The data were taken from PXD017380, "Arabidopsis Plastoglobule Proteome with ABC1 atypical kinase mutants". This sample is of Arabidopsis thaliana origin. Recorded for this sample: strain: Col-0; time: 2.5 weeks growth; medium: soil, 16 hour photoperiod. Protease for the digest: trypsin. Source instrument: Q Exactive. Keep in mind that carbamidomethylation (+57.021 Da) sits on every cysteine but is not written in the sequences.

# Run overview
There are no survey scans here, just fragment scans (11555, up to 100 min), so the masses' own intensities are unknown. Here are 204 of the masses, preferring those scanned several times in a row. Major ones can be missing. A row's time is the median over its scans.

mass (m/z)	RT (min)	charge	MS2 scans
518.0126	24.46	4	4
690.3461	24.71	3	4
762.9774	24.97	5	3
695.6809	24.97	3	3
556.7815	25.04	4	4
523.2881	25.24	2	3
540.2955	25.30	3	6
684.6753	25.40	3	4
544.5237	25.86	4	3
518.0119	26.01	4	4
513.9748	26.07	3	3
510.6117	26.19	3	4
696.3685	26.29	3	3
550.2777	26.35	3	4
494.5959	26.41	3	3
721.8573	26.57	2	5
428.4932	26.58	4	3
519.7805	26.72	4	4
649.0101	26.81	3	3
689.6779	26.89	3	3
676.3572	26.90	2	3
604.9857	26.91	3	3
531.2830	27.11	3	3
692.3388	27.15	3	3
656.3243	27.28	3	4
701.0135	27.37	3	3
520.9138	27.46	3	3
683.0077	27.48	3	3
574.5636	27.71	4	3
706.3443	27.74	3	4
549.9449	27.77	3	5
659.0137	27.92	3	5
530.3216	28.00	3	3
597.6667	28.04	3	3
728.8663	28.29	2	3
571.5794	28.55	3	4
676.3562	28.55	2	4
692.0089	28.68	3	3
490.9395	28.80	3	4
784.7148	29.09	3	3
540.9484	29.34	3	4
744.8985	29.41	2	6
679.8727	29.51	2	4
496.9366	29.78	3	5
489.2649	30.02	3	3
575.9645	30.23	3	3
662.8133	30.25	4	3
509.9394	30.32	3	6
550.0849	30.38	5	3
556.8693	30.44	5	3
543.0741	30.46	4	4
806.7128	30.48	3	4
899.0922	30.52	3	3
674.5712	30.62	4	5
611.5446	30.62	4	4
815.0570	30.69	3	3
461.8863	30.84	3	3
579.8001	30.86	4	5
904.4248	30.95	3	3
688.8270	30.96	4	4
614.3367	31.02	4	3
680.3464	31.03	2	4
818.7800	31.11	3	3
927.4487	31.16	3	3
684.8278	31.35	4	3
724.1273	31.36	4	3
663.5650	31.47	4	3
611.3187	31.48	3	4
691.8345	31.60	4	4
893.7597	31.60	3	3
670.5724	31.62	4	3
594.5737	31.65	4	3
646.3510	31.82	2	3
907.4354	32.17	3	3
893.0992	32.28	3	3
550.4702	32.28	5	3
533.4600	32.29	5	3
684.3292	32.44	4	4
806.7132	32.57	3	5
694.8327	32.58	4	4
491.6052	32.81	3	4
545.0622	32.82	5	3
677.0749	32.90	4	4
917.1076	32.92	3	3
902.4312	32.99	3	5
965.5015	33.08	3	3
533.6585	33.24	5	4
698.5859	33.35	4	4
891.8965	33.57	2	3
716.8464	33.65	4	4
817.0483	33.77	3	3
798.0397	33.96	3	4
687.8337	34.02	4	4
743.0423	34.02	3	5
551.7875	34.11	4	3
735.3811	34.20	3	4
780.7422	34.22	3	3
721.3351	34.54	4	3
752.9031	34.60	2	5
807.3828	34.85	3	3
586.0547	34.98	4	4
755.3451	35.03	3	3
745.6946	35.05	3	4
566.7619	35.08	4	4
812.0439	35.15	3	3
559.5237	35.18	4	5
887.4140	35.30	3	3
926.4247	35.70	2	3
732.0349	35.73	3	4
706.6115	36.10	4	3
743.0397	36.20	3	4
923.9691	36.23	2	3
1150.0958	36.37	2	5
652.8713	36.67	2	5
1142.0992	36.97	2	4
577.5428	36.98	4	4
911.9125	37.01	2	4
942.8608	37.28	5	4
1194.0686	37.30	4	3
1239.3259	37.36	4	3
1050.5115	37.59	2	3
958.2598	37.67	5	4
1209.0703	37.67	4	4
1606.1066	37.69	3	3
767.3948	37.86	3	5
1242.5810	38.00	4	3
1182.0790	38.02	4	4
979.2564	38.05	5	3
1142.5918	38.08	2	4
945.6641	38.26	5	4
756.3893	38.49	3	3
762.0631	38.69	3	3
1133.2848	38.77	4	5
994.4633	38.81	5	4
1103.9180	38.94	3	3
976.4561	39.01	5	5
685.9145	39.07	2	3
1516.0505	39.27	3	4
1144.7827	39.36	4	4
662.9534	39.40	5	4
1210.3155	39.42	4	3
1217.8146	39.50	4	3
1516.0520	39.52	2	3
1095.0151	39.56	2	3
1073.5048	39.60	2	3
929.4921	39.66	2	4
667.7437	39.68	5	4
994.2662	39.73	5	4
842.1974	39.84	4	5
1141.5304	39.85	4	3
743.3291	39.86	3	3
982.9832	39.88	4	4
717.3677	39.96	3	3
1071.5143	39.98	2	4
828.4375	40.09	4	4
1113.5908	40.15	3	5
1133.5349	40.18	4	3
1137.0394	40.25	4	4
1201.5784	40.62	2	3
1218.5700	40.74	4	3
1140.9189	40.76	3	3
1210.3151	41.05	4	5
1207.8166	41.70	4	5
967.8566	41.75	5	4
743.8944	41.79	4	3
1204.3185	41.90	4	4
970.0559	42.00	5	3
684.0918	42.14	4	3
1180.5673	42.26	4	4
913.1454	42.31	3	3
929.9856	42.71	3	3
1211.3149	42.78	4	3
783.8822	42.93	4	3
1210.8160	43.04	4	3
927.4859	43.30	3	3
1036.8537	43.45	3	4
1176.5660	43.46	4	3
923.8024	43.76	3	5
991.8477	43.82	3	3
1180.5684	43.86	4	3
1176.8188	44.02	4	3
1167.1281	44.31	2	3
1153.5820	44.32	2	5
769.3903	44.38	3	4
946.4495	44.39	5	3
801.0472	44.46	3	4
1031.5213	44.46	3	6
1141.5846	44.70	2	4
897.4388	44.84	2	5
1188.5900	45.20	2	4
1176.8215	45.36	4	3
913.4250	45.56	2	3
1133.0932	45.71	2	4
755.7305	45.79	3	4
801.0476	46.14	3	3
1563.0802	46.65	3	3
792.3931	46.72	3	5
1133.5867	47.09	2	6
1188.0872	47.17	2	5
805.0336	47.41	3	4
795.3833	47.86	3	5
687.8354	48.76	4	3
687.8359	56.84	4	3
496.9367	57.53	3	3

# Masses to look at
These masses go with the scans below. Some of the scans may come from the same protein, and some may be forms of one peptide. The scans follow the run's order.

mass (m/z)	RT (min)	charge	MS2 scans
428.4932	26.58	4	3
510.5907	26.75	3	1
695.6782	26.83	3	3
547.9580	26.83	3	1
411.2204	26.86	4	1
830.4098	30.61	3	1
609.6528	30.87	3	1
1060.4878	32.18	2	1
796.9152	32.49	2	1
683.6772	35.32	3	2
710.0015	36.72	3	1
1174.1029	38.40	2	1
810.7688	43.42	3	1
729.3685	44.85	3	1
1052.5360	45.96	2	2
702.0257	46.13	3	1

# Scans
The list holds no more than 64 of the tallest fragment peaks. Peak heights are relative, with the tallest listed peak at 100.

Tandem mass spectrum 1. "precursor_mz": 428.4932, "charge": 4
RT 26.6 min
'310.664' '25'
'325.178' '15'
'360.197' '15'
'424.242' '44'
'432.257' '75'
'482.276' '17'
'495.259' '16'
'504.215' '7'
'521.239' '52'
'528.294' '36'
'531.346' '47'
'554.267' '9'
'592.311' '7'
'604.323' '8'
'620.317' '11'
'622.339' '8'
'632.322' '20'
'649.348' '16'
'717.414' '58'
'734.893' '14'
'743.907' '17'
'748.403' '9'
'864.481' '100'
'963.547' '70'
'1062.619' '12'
Candidates: {"KPTANHVVFWVEKR": 0.90}
Matched peaks:
'310.664' '25' <?>
'325.178' '15' <b6(2+)>
'360.197' '15' <?>
'424.242' '44' <b8(2+)>
'432.257' '75' <y3>
'482.276' '17' <y7(2+)>
'495.259' '16' <b5-NH3>
'504.215' '7' <?>
'521.239' '52' <?>
'528.294' '36' <y13(3+)>
'531.346' '47' <?>
'554.267' '9' <?>
'592.311' '7' <?>
'604.323' '8' <?>
'620.317' '11' <int(PTANHV)>
'622.339' '8' <?>
'632.322' '20' <b6-NH3>
'649.348' '16' <b6>
'717.414' '58' <y5>
'734.893' '14' <y12-NH3(2+)>
'743.907' '17' <?>
'748.403' '9' <?>
'864.481' '100' <y6>
'963.547' '70' <y7>
'1062.619' '12' <y8>

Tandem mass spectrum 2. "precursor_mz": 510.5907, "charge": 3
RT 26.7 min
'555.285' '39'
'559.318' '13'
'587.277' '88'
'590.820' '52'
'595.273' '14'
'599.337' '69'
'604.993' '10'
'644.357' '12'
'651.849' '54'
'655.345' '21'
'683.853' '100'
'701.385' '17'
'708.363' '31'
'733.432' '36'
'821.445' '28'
Candidates: {"YGESGSKLIDM[Oxidation]SVK": 0.90}
Matched peaks:
'555.285' '39' <?>
'559.318' '13' <?>
'587.277' '88' <?>
'590.820' '52' <y11(2+)>
'595.273' '14' <y5>
'599.337' '69' <?>
'604.993' '10' <?>
'644.357' '12' <?>
'651.849' '54' <y13-CH4SO(2+)>
'655.345' '21' <y12(2+)>
'683.853' '100' <y13(2+)>
'701.385' '17' <?>
'708.363' '31' <y6>
'733.432' '36' <?>
'821.445' '28' <y7>

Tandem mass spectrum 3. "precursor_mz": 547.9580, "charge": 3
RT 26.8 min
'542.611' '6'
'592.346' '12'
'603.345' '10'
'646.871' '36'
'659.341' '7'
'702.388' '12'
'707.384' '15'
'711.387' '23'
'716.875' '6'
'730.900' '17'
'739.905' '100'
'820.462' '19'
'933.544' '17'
Against scan 2, the neutral mass is about 112.10 Da heavier. Moved by the same mass, divided by the ion's charge: scan 2's y5 to 707.38 (y6 here), y6 to 820.46 (y7 here), y7 to 933.54 (y8 here), y11(2+) to 646.87 (y12(2+) here), y12(2+) to 711.39 (y13(2+) here).
Candidates: {"YGESGSKLIDMSVKK": 0.99}
Matched peaks:
'542.611' '6' <?>
'592.346' '12' <y5>
'603.345' '10' <y11(2+)>
'646.871' '36' <y12(2+)>
'659.341' '7' <?>
'702.388' '12' <y13-H2O(2+)>
'707.384' '15' <y6>
'711.387' '23' <y13(2+)>
'716.875' '6' <?>
'730.900' '17' <y14-H2O(2+)>
'739.905' '100' <y14(2+)>
'820.462' '19' <y7>
'933.544' '17' <y8>

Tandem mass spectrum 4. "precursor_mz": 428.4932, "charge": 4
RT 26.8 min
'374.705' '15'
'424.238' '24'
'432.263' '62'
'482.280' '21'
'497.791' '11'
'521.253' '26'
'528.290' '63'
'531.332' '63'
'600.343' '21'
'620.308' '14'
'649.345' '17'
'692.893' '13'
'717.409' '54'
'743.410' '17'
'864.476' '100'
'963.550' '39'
The same precursor as scan 1 and at about the same time. Recurring here: that scan's b6, b8(2+), y3, y5, y6, y7, y7(2+) and y13(3+).
Candidates: {"KPTANHVVFWVEKR": 0.99}
Matched peaks:
'374.705' '15' <b7(2+)>
'424.238' '24' <b8(2+)>
'432.263' '62' <y3>
'482.280' '21' <y7(2+)>
'497.791' '11' <?>
'521.253' '26' <int(PTANH)>
'528.290' '63' <y13(3+)>
'531.332' '63' <y4>
'600.343' '21' <y9(2+)>
'620.308' '14' <?>
'649.345' '17' <b6>
'692.893' '13' <y11(2+)>
'717.409' '54' <y5>
'743.410' '17' <y12(2+)>
'864.476' '100' <y6>
'963.550' '39' <y7>

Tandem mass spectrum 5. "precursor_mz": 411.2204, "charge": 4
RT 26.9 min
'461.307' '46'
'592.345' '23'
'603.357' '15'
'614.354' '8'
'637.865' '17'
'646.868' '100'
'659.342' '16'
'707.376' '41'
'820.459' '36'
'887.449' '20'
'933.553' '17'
The same neutral mass as scan 3, in a different charge state and at about the same time. Shared peaks include scan 3's y5, y6, y7, y8, y11(2+) and y12(2+).
Candidates: {"YGESGSKLIDMSVKK": 0.99}
Matched peaks:
'461.307' '46' <y4>
'592.345' '23' <y5>
'603.357' '15' <y11(2+)>
'614.354' '8' <?>
'637.865' '17' <y12-H2O(2+)>
'646.868' '100' <y12(2+)>
'659.342' '16' <?>
'707.376' '41' <y6>
'820.459' '36' <y7>
'887.449' '20' <?>
'933.553' '17' <y8>

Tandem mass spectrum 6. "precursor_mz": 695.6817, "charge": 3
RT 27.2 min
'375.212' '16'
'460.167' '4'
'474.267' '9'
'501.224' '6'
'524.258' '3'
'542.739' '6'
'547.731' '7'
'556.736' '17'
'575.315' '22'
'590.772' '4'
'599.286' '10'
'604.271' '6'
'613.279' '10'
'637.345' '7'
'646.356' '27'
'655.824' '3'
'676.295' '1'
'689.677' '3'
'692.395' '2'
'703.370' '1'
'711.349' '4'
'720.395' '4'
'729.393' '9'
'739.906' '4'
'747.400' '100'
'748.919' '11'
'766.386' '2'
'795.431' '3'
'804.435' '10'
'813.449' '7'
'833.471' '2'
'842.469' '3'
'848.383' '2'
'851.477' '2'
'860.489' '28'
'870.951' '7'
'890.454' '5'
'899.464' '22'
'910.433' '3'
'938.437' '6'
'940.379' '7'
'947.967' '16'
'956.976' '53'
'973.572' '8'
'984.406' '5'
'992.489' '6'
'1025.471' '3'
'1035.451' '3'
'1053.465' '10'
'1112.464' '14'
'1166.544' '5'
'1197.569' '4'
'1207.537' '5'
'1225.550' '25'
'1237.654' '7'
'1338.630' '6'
Candidates: not identified

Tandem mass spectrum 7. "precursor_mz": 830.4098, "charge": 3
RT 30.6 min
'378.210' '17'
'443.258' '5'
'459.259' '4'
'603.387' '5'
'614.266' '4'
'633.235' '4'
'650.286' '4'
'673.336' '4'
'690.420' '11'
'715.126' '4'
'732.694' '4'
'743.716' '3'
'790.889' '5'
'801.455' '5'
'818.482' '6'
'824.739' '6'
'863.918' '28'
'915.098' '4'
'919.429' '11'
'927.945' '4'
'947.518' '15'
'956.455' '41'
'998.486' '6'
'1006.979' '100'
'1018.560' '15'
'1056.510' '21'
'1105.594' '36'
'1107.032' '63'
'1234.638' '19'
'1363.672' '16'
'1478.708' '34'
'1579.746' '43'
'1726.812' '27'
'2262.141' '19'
Candidates: {"LYTVTGQFTDEESAEQSSKIQK": 0.99}
Matched peaks:
'378.210' '17' <b3>
'443.258' '5' <?>
'459.259' '4' <b4-H2O>
'603.387' '5' <y5>
'614.266' '4' <?>
'633.235' '4' <?>
'650.286' '4' <?>
'673.336' '4' <y12-H2O(2+)>
'690.420' '11' <y6>
'715.126' '4' <?>
'732.694' '4' <?>
'743.716' '3' <?>
'790.889' '5' <?>
'801.455' '5' <y7-NH3>
'818.482' '6' <y7>
'824.739' '6' <parent-NH3(3+)>
'863.918' '28' <y15(2+)>
'915.098' '4' <?>
'919.429' '11' <y16-NH3(2+)>
'927.945' '4' <y16(2+)>
'947.518' '15' <y8>
'956.455' '41' <y17(2+)>
'998.486' '6' <?>
'1006.979' '100' <y18(2+)>
'1018.560' '15' <y9>
'1056.510' '21' <y19(2+)>
'1105.594' '36' <y10>
'1107.032' '63' <y20(2+)>
'1234.638' '19' <y11>
'1363.672' '16' <y12>
'1478.708' '34' <y13>
'1579.746' '43' <y14>
'1726.812' '27' <y15>
'2262.141' '19' <?>

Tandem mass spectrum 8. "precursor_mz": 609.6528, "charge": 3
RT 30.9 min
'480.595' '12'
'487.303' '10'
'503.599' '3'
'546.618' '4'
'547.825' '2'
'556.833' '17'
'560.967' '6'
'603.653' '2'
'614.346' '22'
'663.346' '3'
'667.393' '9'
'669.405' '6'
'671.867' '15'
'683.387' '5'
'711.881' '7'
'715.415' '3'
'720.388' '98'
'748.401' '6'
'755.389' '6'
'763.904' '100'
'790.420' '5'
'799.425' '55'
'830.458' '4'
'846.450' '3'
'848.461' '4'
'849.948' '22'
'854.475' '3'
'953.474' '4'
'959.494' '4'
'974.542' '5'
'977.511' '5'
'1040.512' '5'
Candidates: {"GATASPDDQLRIDQLAR": 0.99}
Matched peaks:
'480.595' '12' <?>
'487.303' '10' <y4>
'503.599' '3' <?>
'546.618' '4' <?>
'547.825' '2' <y9-H2O(2+)>
'556.833' '17' <y9(2+)>
'560.967' '6' <?>
'603.653' '2' <parent-H2O(3+)>
'614.346' '22' <y10(2+)>
'663.346' '3' <y11-NH3(2+)>
'667.393' '9' <?>
'669.405' '6' <?>
'671.867' '15' <y11(2+)>
'683.387' '5' <?>
'711.881' '7' <y12-NH3(2+)>
'715.415' '3' <y6>
'720.388' '98' <y12(2+)>
'748.401' '6' <?>
'755.389' '6' <y13-NH3(2+)>
'763.904' '100' <y13(2+)>
'790.420' '5' <y14-H2O(2+)>
'799.425' '55' <y14(2+)>
'830.458' '4' <?>
'846.450' '3' <?>
'848.461' '4' <?>
'849.948' '22' <y15(2+)>
'854.475' '3' <?>
'953.474' '4' <?>
'959.494' '4' <?>
'974.542' '5' <?>
'977.511' '5' <?>
'1040.512' '5' <?>

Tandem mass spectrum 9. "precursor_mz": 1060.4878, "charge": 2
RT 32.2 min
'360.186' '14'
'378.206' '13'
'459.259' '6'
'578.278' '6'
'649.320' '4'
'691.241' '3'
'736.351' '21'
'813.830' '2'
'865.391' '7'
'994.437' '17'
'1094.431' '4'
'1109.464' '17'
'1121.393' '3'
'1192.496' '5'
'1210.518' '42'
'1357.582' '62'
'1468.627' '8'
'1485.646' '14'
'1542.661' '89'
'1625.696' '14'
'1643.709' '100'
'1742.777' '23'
Relative to scan 7, the neutral mass is about 369.25 Da lighter. Shared peaks include scan 7's b3. Shifted by that mass: that scan's y8 to 578.28 (y5 here), y9 to 649.32 (y6 here), y10 to 736.35 (y7 here), y11 to 865.39 (y8 here), y12 to 994.44 (y9 here).
Candidates: {"LYTVTGQFTDEESAEQSSK": 0.99}
Matched peaks:
'360.186' '14' <?>
'378.206' '13' <b3>
'459.259' '6' <b4-H2O>
'578.278' '6' <y5>
'649.320' '4' <y6>
'691.241' '3' <?>
'736.351' '21' <y7>
'813.830' '2' <?>
'865.391' '7' <y8>
'994.437' '17' <y9>
'1094.431' '4' <?>
'1109.464' '17' <y10>
'1121.393' '3' <?>
'1192.496' '5' <y11-H2O>
'1210.518' '42' <y11>
'1357.582' '62' <y12>
'1468.627' '8' <y13-NH3>
'1485.646' '14' <y13>
'1542.661' '89' <y14>
'1625.696' '14' <y15-H2O>
'1643.709' '100' <y15>
'1742.777' '23' <y16>

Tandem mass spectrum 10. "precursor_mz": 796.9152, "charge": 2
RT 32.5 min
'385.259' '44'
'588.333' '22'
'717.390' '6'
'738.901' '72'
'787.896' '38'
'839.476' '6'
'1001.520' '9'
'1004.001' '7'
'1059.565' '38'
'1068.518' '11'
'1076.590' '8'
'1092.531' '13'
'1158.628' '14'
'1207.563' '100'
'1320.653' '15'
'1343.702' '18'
Candidates: {"DTAEVGYSLRDLPR picked at isotope +1": 0.90}
Matched peaks:
'385.259' '44' <y3>
'588.333' '22' <y10(2+)>
'717.390' '6' <?>
'738.901' '72' <y13(2+)>
'787.896' '38' <parent-NH3(2+)>
'839.476' '6' <y7-NH3>
'1001.520' '9' <?>
'1004.001' '7' <?>
'1059.565' '38' <y9-NH3>
'1068.518' '11' <?>
'1076.590' '8' <y9>
'1092.531' '13' <b10>
'1158.628' '14' <y10-NH3>
'1207.563' '100' <b11>
'1320.653' '15' <b12>
'1343.702' '18' <?>

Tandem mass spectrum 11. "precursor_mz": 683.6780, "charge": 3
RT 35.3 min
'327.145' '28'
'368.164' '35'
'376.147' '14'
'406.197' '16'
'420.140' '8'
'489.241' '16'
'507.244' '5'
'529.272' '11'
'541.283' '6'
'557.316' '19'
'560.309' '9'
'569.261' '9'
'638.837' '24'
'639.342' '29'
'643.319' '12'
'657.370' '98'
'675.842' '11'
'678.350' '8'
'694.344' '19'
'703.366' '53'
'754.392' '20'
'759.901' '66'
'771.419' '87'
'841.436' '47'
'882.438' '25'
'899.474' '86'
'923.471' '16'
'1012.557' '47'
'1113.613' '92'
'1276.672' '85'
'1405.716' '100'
Candidates: {"GFYYIEYTLQNPGEARK": 0.99}
Matched peaks:
'327.145' '28' <?>
'368.164' '35' <b3>
'376.147' '14' <?>
'406.197' '16' <int(YIE)>
'420.140' '8' <?>
'489.241' '16' <?>
'507.244' '5' <int(IEYT)>
'529.272' '11' <?>
'541.283' '6' <?>
'557.316' '19' <y10(2+)>
'560.309' '9' <y5>
'569.261' '9' <int(YYIE)>
'638.837' '24' <y11(2+)>
'639.342' '29' <y11(2+) 13C>
'643.319' '12' <?>
'657.370' '98' <y6>
'675.842' '11' <?>
'678.350' '8' <?>
'694.344' '19' <y12-H2O(2+)>
'703.366' '53' <y12(2+)>
'754.392' '20' <y7-NH3>
'759.901' '66' <y13(2+)>
'771.419' '87' <y7>
'841.436' '47' <y14(2+)>
'882.438' '25' <y8-NH3>
'899.474' '86' <y8>
'923.471' '16' <?>
'1012.557' '47' <y9>
'1113.613' '92' <y10>
'1276.672' '85' <y11>
'1405.716' '100' <y12>

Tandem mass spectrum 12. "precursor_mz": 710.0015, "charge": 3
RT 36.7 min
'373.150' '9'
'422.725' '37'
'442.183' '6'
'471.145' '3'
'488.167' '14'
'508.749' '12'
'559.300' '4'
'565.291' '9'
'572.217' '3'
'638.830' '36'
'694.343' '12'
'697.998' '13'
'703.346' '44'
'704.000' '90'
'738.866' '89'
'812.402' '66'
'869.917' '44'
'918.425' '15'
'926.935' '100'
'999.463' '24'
Candidates: {"QFNDFAEFLGDERAQNAR": 0.99}
Matched peaks:
'373.150' '9' <b3-NH3>
'422.725' '37' <y7(2+)>
'442.183' '6' <?>
'471.145' '3' <?>
'488.167' '14' <?>
'508.749' '12' <y9(2+)>
'559.300' '4' <y5>
'565.291' '9' <y10(2+)>
'572.217' '3' <?>
'638.830' '36' <y11(2+)>
'694.343' '12' <y12-H2O(2+)>
'697.998' '13' <?>
'703.346' '44' <y12(2+)>
'704.000' '90' <parent-H2O(3+)>
'738.866' '89' <y13(2+)>
'812.402' '66' <y14(2+)>
'869.917' '44' <y15(2+)>
'918.425' '15' <y16-NH3(2+)>
'926.935' '100' <y16(2+)>
'999.463' '24' <y9-NH3>

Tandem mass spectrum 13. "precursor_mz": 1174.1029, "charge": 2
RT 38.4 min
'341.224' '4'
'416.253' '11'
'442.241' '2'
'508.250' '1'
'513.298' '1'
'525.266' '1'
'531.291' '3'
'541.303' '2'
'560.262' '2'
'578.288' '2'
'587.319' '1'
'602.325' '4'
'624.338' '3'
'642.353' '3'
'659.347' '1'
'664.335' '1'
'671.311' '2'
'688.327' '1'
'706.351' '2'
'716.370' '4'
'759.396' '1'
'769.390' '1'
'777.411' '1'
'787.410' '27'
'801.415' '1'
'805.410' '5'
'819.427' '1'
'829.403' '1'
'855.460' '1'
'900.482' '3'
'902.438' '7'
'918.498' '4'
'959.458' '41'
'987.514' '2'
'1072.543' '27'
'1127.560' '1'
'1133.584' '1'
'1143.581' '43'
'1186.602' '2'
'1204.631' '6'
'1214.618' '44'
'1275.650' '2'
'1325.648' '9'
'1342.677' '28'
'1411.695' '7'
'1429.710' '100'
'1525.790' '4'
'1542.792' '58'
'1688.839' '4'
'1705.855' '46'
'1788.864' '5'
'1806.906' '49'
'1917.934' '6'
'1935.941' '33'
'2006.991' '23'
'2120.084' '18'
Candidates: {"VQLAETYLSQAALGDANADAIGR": 0.99}
Matched peaks:
'341.224' '4' <b3>
'416.253' '11' <?>
'442.241' '2' <?>
'508.250' '1' <?>
'513.298' '1' <?>
'525.266' '1' <?>
'531.291' '3' <y5>
'541.303' '2' <b5>
'560.262' '2' <?>
'578.288' '2' <?>
'587.319' '1' <?>
'602.325' '4' <y6>
'624.338' '3' <b6-H2O>
'642.353' '3' <b6>
'659.347' '1' <?>
'664.335' '1' <?>
'671.311' '2' <?>
'688.327' '1' <?>
'706.351' '2' <y15-H2O(2+)>
'716.370' '4' <y7>
'759.396' '1' <?>
'769.390' '1' <y8-H2O>
'777.411' '1' <?>
'787.410' '27' <y8>
'801.415' '1' <?>
'805.410' '5' <b7>
'819.427' '1' <?>
'829.403' '1' <?>
'855.460' '1' <?>
'900.482' '3' <b8-H2O>
'902.438' '7' <y9>
'918.498' '4' <b8>
'959.458' '41' <y10>
'987.514' '2' <b9-H2O>
'1072.543' '27' <y11>
'1127.560' '1' <?>
'1133.584' '1' <b10>
'1143.581' '43' <y12>
'1186.602' '2' <b11-H2O>
'1204.631' '6' <b11>
'1214.618' '44' <y13>
'1275.650' '2' <b12>
'1325.648' '9' <y14-NH3>
'1342.677' '28' <y14>
'1411.695' '7' <y15-H2O>
'1429.710' '100' <y15>
'1525.790' '4' <?>
'1542.792' '58' <y16>
'1688.839' '4' <y17-NH3>
'1705.855' '46' <y17>
'1788.864' '5' <?>
'1806.906' '49' <y18>
'1917.934' '6' <y19-H2O>
'1935.941' '33' <y19>
'2006.991' '23' <y20>
'2120.084' '18' <y21>

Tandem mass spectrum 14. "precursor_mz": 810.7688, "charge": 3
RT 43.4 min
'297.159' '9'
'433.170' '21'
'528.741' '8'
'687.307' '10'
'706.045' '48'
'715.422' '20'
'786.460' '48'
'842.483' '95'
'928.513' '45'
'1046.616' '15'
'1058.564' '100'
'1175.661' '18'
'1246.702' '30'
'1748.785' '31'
Candidates: {"ISNPYGDPNILAEFIAGQLKNR": 0.90}
Matched peaks:
'297.159' '9' <b3-H2O>
'433.170' '21' <?>
'528.741' '8' <?>
'687.307' '10' <?>
'706.045' '48' <y19(3+)>
'715.422' '20' <y6>
'786.460' '48' <y7>
'842.483' '95' <y15(2+)>
'928.513' '45' <y17(2+)>
'1046.616' '15' <y9>
'1058.564' '100' <y19(2+)>
'1175.661' '18' <y10>
'1246.702' '30' <y11>
'1748.785' '31' <?>

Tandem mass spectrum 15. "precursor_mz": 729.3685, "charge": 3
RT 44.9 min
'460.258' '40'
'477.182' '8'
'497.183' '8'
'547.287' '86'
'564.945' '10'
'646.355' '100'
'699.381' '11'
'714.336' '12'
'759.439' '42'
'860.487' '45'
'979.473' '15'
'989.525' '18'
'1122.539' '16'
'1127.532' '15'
Candidates: {"MESFGKVEAFAETLVSGLDR": 0.90}
Matched peaks:
'460.258' '40' <y4>
'477.182' '8' <b4-H2O>
'497.183' '8' <?>
'547.287' '86' <y5>
'564.945' '10' <?>
'646.355' '100' <y6>
'699.381' '11' <?>
'714.336' '12' <b13(2+)>
'759.439' '42' <y7>
'860.487' '45' <y8>
'979.473' '15' <b9>
'989.525' '18' <y9>
'1122.539' '16' <?>
'1127.532' '15' <?>

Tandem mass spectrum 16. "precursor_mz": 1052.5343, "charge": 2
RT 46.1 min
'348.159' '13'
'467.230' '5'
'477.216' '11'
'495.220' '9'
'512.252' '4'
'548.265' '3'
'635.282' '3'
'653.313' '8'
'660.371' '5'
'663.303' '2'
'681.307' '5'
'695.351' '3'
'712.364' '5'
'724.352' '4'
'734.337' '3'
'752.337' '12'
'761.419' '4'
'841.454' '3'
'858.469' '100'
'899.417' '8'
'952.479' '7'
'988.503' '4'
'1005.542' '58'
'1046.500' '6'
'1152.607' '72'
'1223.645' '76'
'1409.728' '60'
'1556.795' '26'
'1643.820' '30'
Candidates: {"SIPYSFWAFFPTGNLTGAK": 0.99}
Matched peaks:
'348.159' '13' <int(PYS)>
'467.230' '5' <?>
'477.216' '11' <?>
'495.220' '9' <?>
'512.252' '4' <?>
'548.265' '3' <?>
'635.282' '3' <?>
'653.313' '8' <?>
'660.371' '5' <y7>
'663.303' '2' <?>
'681.307' '5' <int(PYSFW)>
'695.351' '3' <b6>
'712.364' '5' <?>
'724.352' '4' <?>
'734.337' '3' <?>
'752.337' '12' <?>
'761.419' '4' <y8>
'841.454' '3' <y9-NH3>
'858.469' '100' <y9>
'899.417' '8' <?>
'952.479' '7' <y17(2+)>
'988.503' '4' <y10-NH3>
'1005.542' '58' <y10>
'1046.500' '6' <?>
'1152.607' '72' <y11>
'1223.645' '76' <y12>
'1409.728' '60' <y13>
'1556.795' '26' <y14>
'1643.820' '30' <y15>

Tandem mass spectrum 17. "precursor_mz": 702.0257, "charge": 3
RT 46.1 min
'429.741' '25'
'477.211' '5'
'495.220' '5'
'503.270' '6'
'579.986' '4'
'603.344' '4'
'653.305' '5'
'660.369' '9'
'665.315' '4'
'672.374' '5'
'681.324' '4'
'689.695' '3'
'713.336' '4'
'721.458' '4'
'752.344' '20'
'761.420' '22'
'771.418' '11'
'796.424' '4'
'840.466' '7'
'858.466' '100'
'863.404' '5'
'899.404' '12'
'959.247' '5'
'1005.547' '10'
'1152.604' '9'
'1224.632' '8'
Same neutral mass as scan 16, in a different charge state and at about the same time. The peaks in common include scan 16's y7, y8, y9, y10 and y11.
Candidates: {"SIPYSFWAFFPTGNLTGAK": 0.90}
Matched peaks:
'429.741' '25' <y9(2+)>
'477.211' '5' <?>
'495.220' '5' <?>
'503.270' '6' <y10(2+)>
'579.986' '4' <?>
'603.344' '4' <y6>
'653.305' '5' <?>
'660.369' '9' <y7>
'665.315' '4' <?>
'672.374' '5' <?>
'681.324' '4' <?>
'689.695' '3' <?>
'713.336' '4' <?>
'721.458' '4' <?>
'752.344' '20' <int(PYSFWA)>
'761.420' '22' <y8>
'771.418' '11' <?>
'796.424' '4' <?>
'840.466' '7' <y9-H2O>
'858.466' '100' <y9>
'863.404' '5' <b7-H2O>
'899.404' '12' <?>
'959.247' '5' <?>
'1005.547' '10' <y10>
'1152.604' '9' <y11>
'1224.632' '8' <?>

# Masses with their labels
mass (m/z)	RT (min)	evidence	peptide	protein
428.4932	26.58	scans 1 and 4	KPTANHVVFWVEKR	DUF2996 family protein (A0A178VV90)
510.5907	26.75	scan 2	YGESGSKLIDM[Oxidation]SVK	ATPD
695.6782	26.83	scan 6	unknown	-
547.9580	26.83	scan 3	YGESGSKLIDMSVKK	ATPD
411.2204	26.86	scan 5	YGESGSKLIDMSVKK	ATPD
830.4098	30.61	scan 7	LYTVTGQFTDEESAEQSSKIQK	PPD3
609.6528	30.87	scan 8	GATASPDDQLRIDQLAR	PAP4
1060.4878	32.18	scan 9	LYTVTGQFTDEESAEQSSK	PPD3
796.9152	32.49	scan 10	DTAEVGYSLRDLPR picked at isotope +1	CYP28
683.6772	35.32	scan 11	GFYYIEYTLQNPGEARK	PPD3
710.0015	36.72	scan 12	QFNDFAEFLGDERAQNAR	CYP28
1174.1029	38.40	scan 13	VQLAETYLSQAALGDANADAIGR	RCA
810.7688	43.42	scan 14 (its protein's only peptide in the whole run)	ISNPYGDPNILAEFIAGQLKNR	rps3 (rests on one peptide)
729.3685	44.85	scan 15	MESFGKVEAFAETLVSGLDR	PPD3
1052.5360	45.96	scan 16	SIPYSFWAFFPTGNLTGAK	DUF2996 family protein (A0A178VV90)
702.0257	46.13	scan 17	SIPYSFWAFFPTGNLTGAK	DUF2996 family protein (A0A178VV90)

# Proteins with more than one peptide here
- Scans 1, 4, 16 and 17: 2 peptides of DUF2996 family protein (AXX17_At2g03080, A0A178VV90). These scans cover residues 132-150 and 173-186 of its 198 residues.
- Scans 2, 3 and 5: 2 peptides of ATP synthase subunit delta, chloroplastic (ATPD, Q9SSS9). These scans cover residues 202-216 of its 234 residues.
- Scans 7, 9, 11 and 15: 4 peptides of PsbP domain-containing protein 3, chloroplastic (PPD3, Q9S720). These scans cover residues 146-165, 185-201 and 218-239 of its 247 residues.
- Scans 10 and 12: 2 peptides of Peptidyl-prolyl cis-trans isomerase CYP28, chloroplastic (CYP28, O65220). These scans cover residues 131-144 and 234-251 of its 281 residues.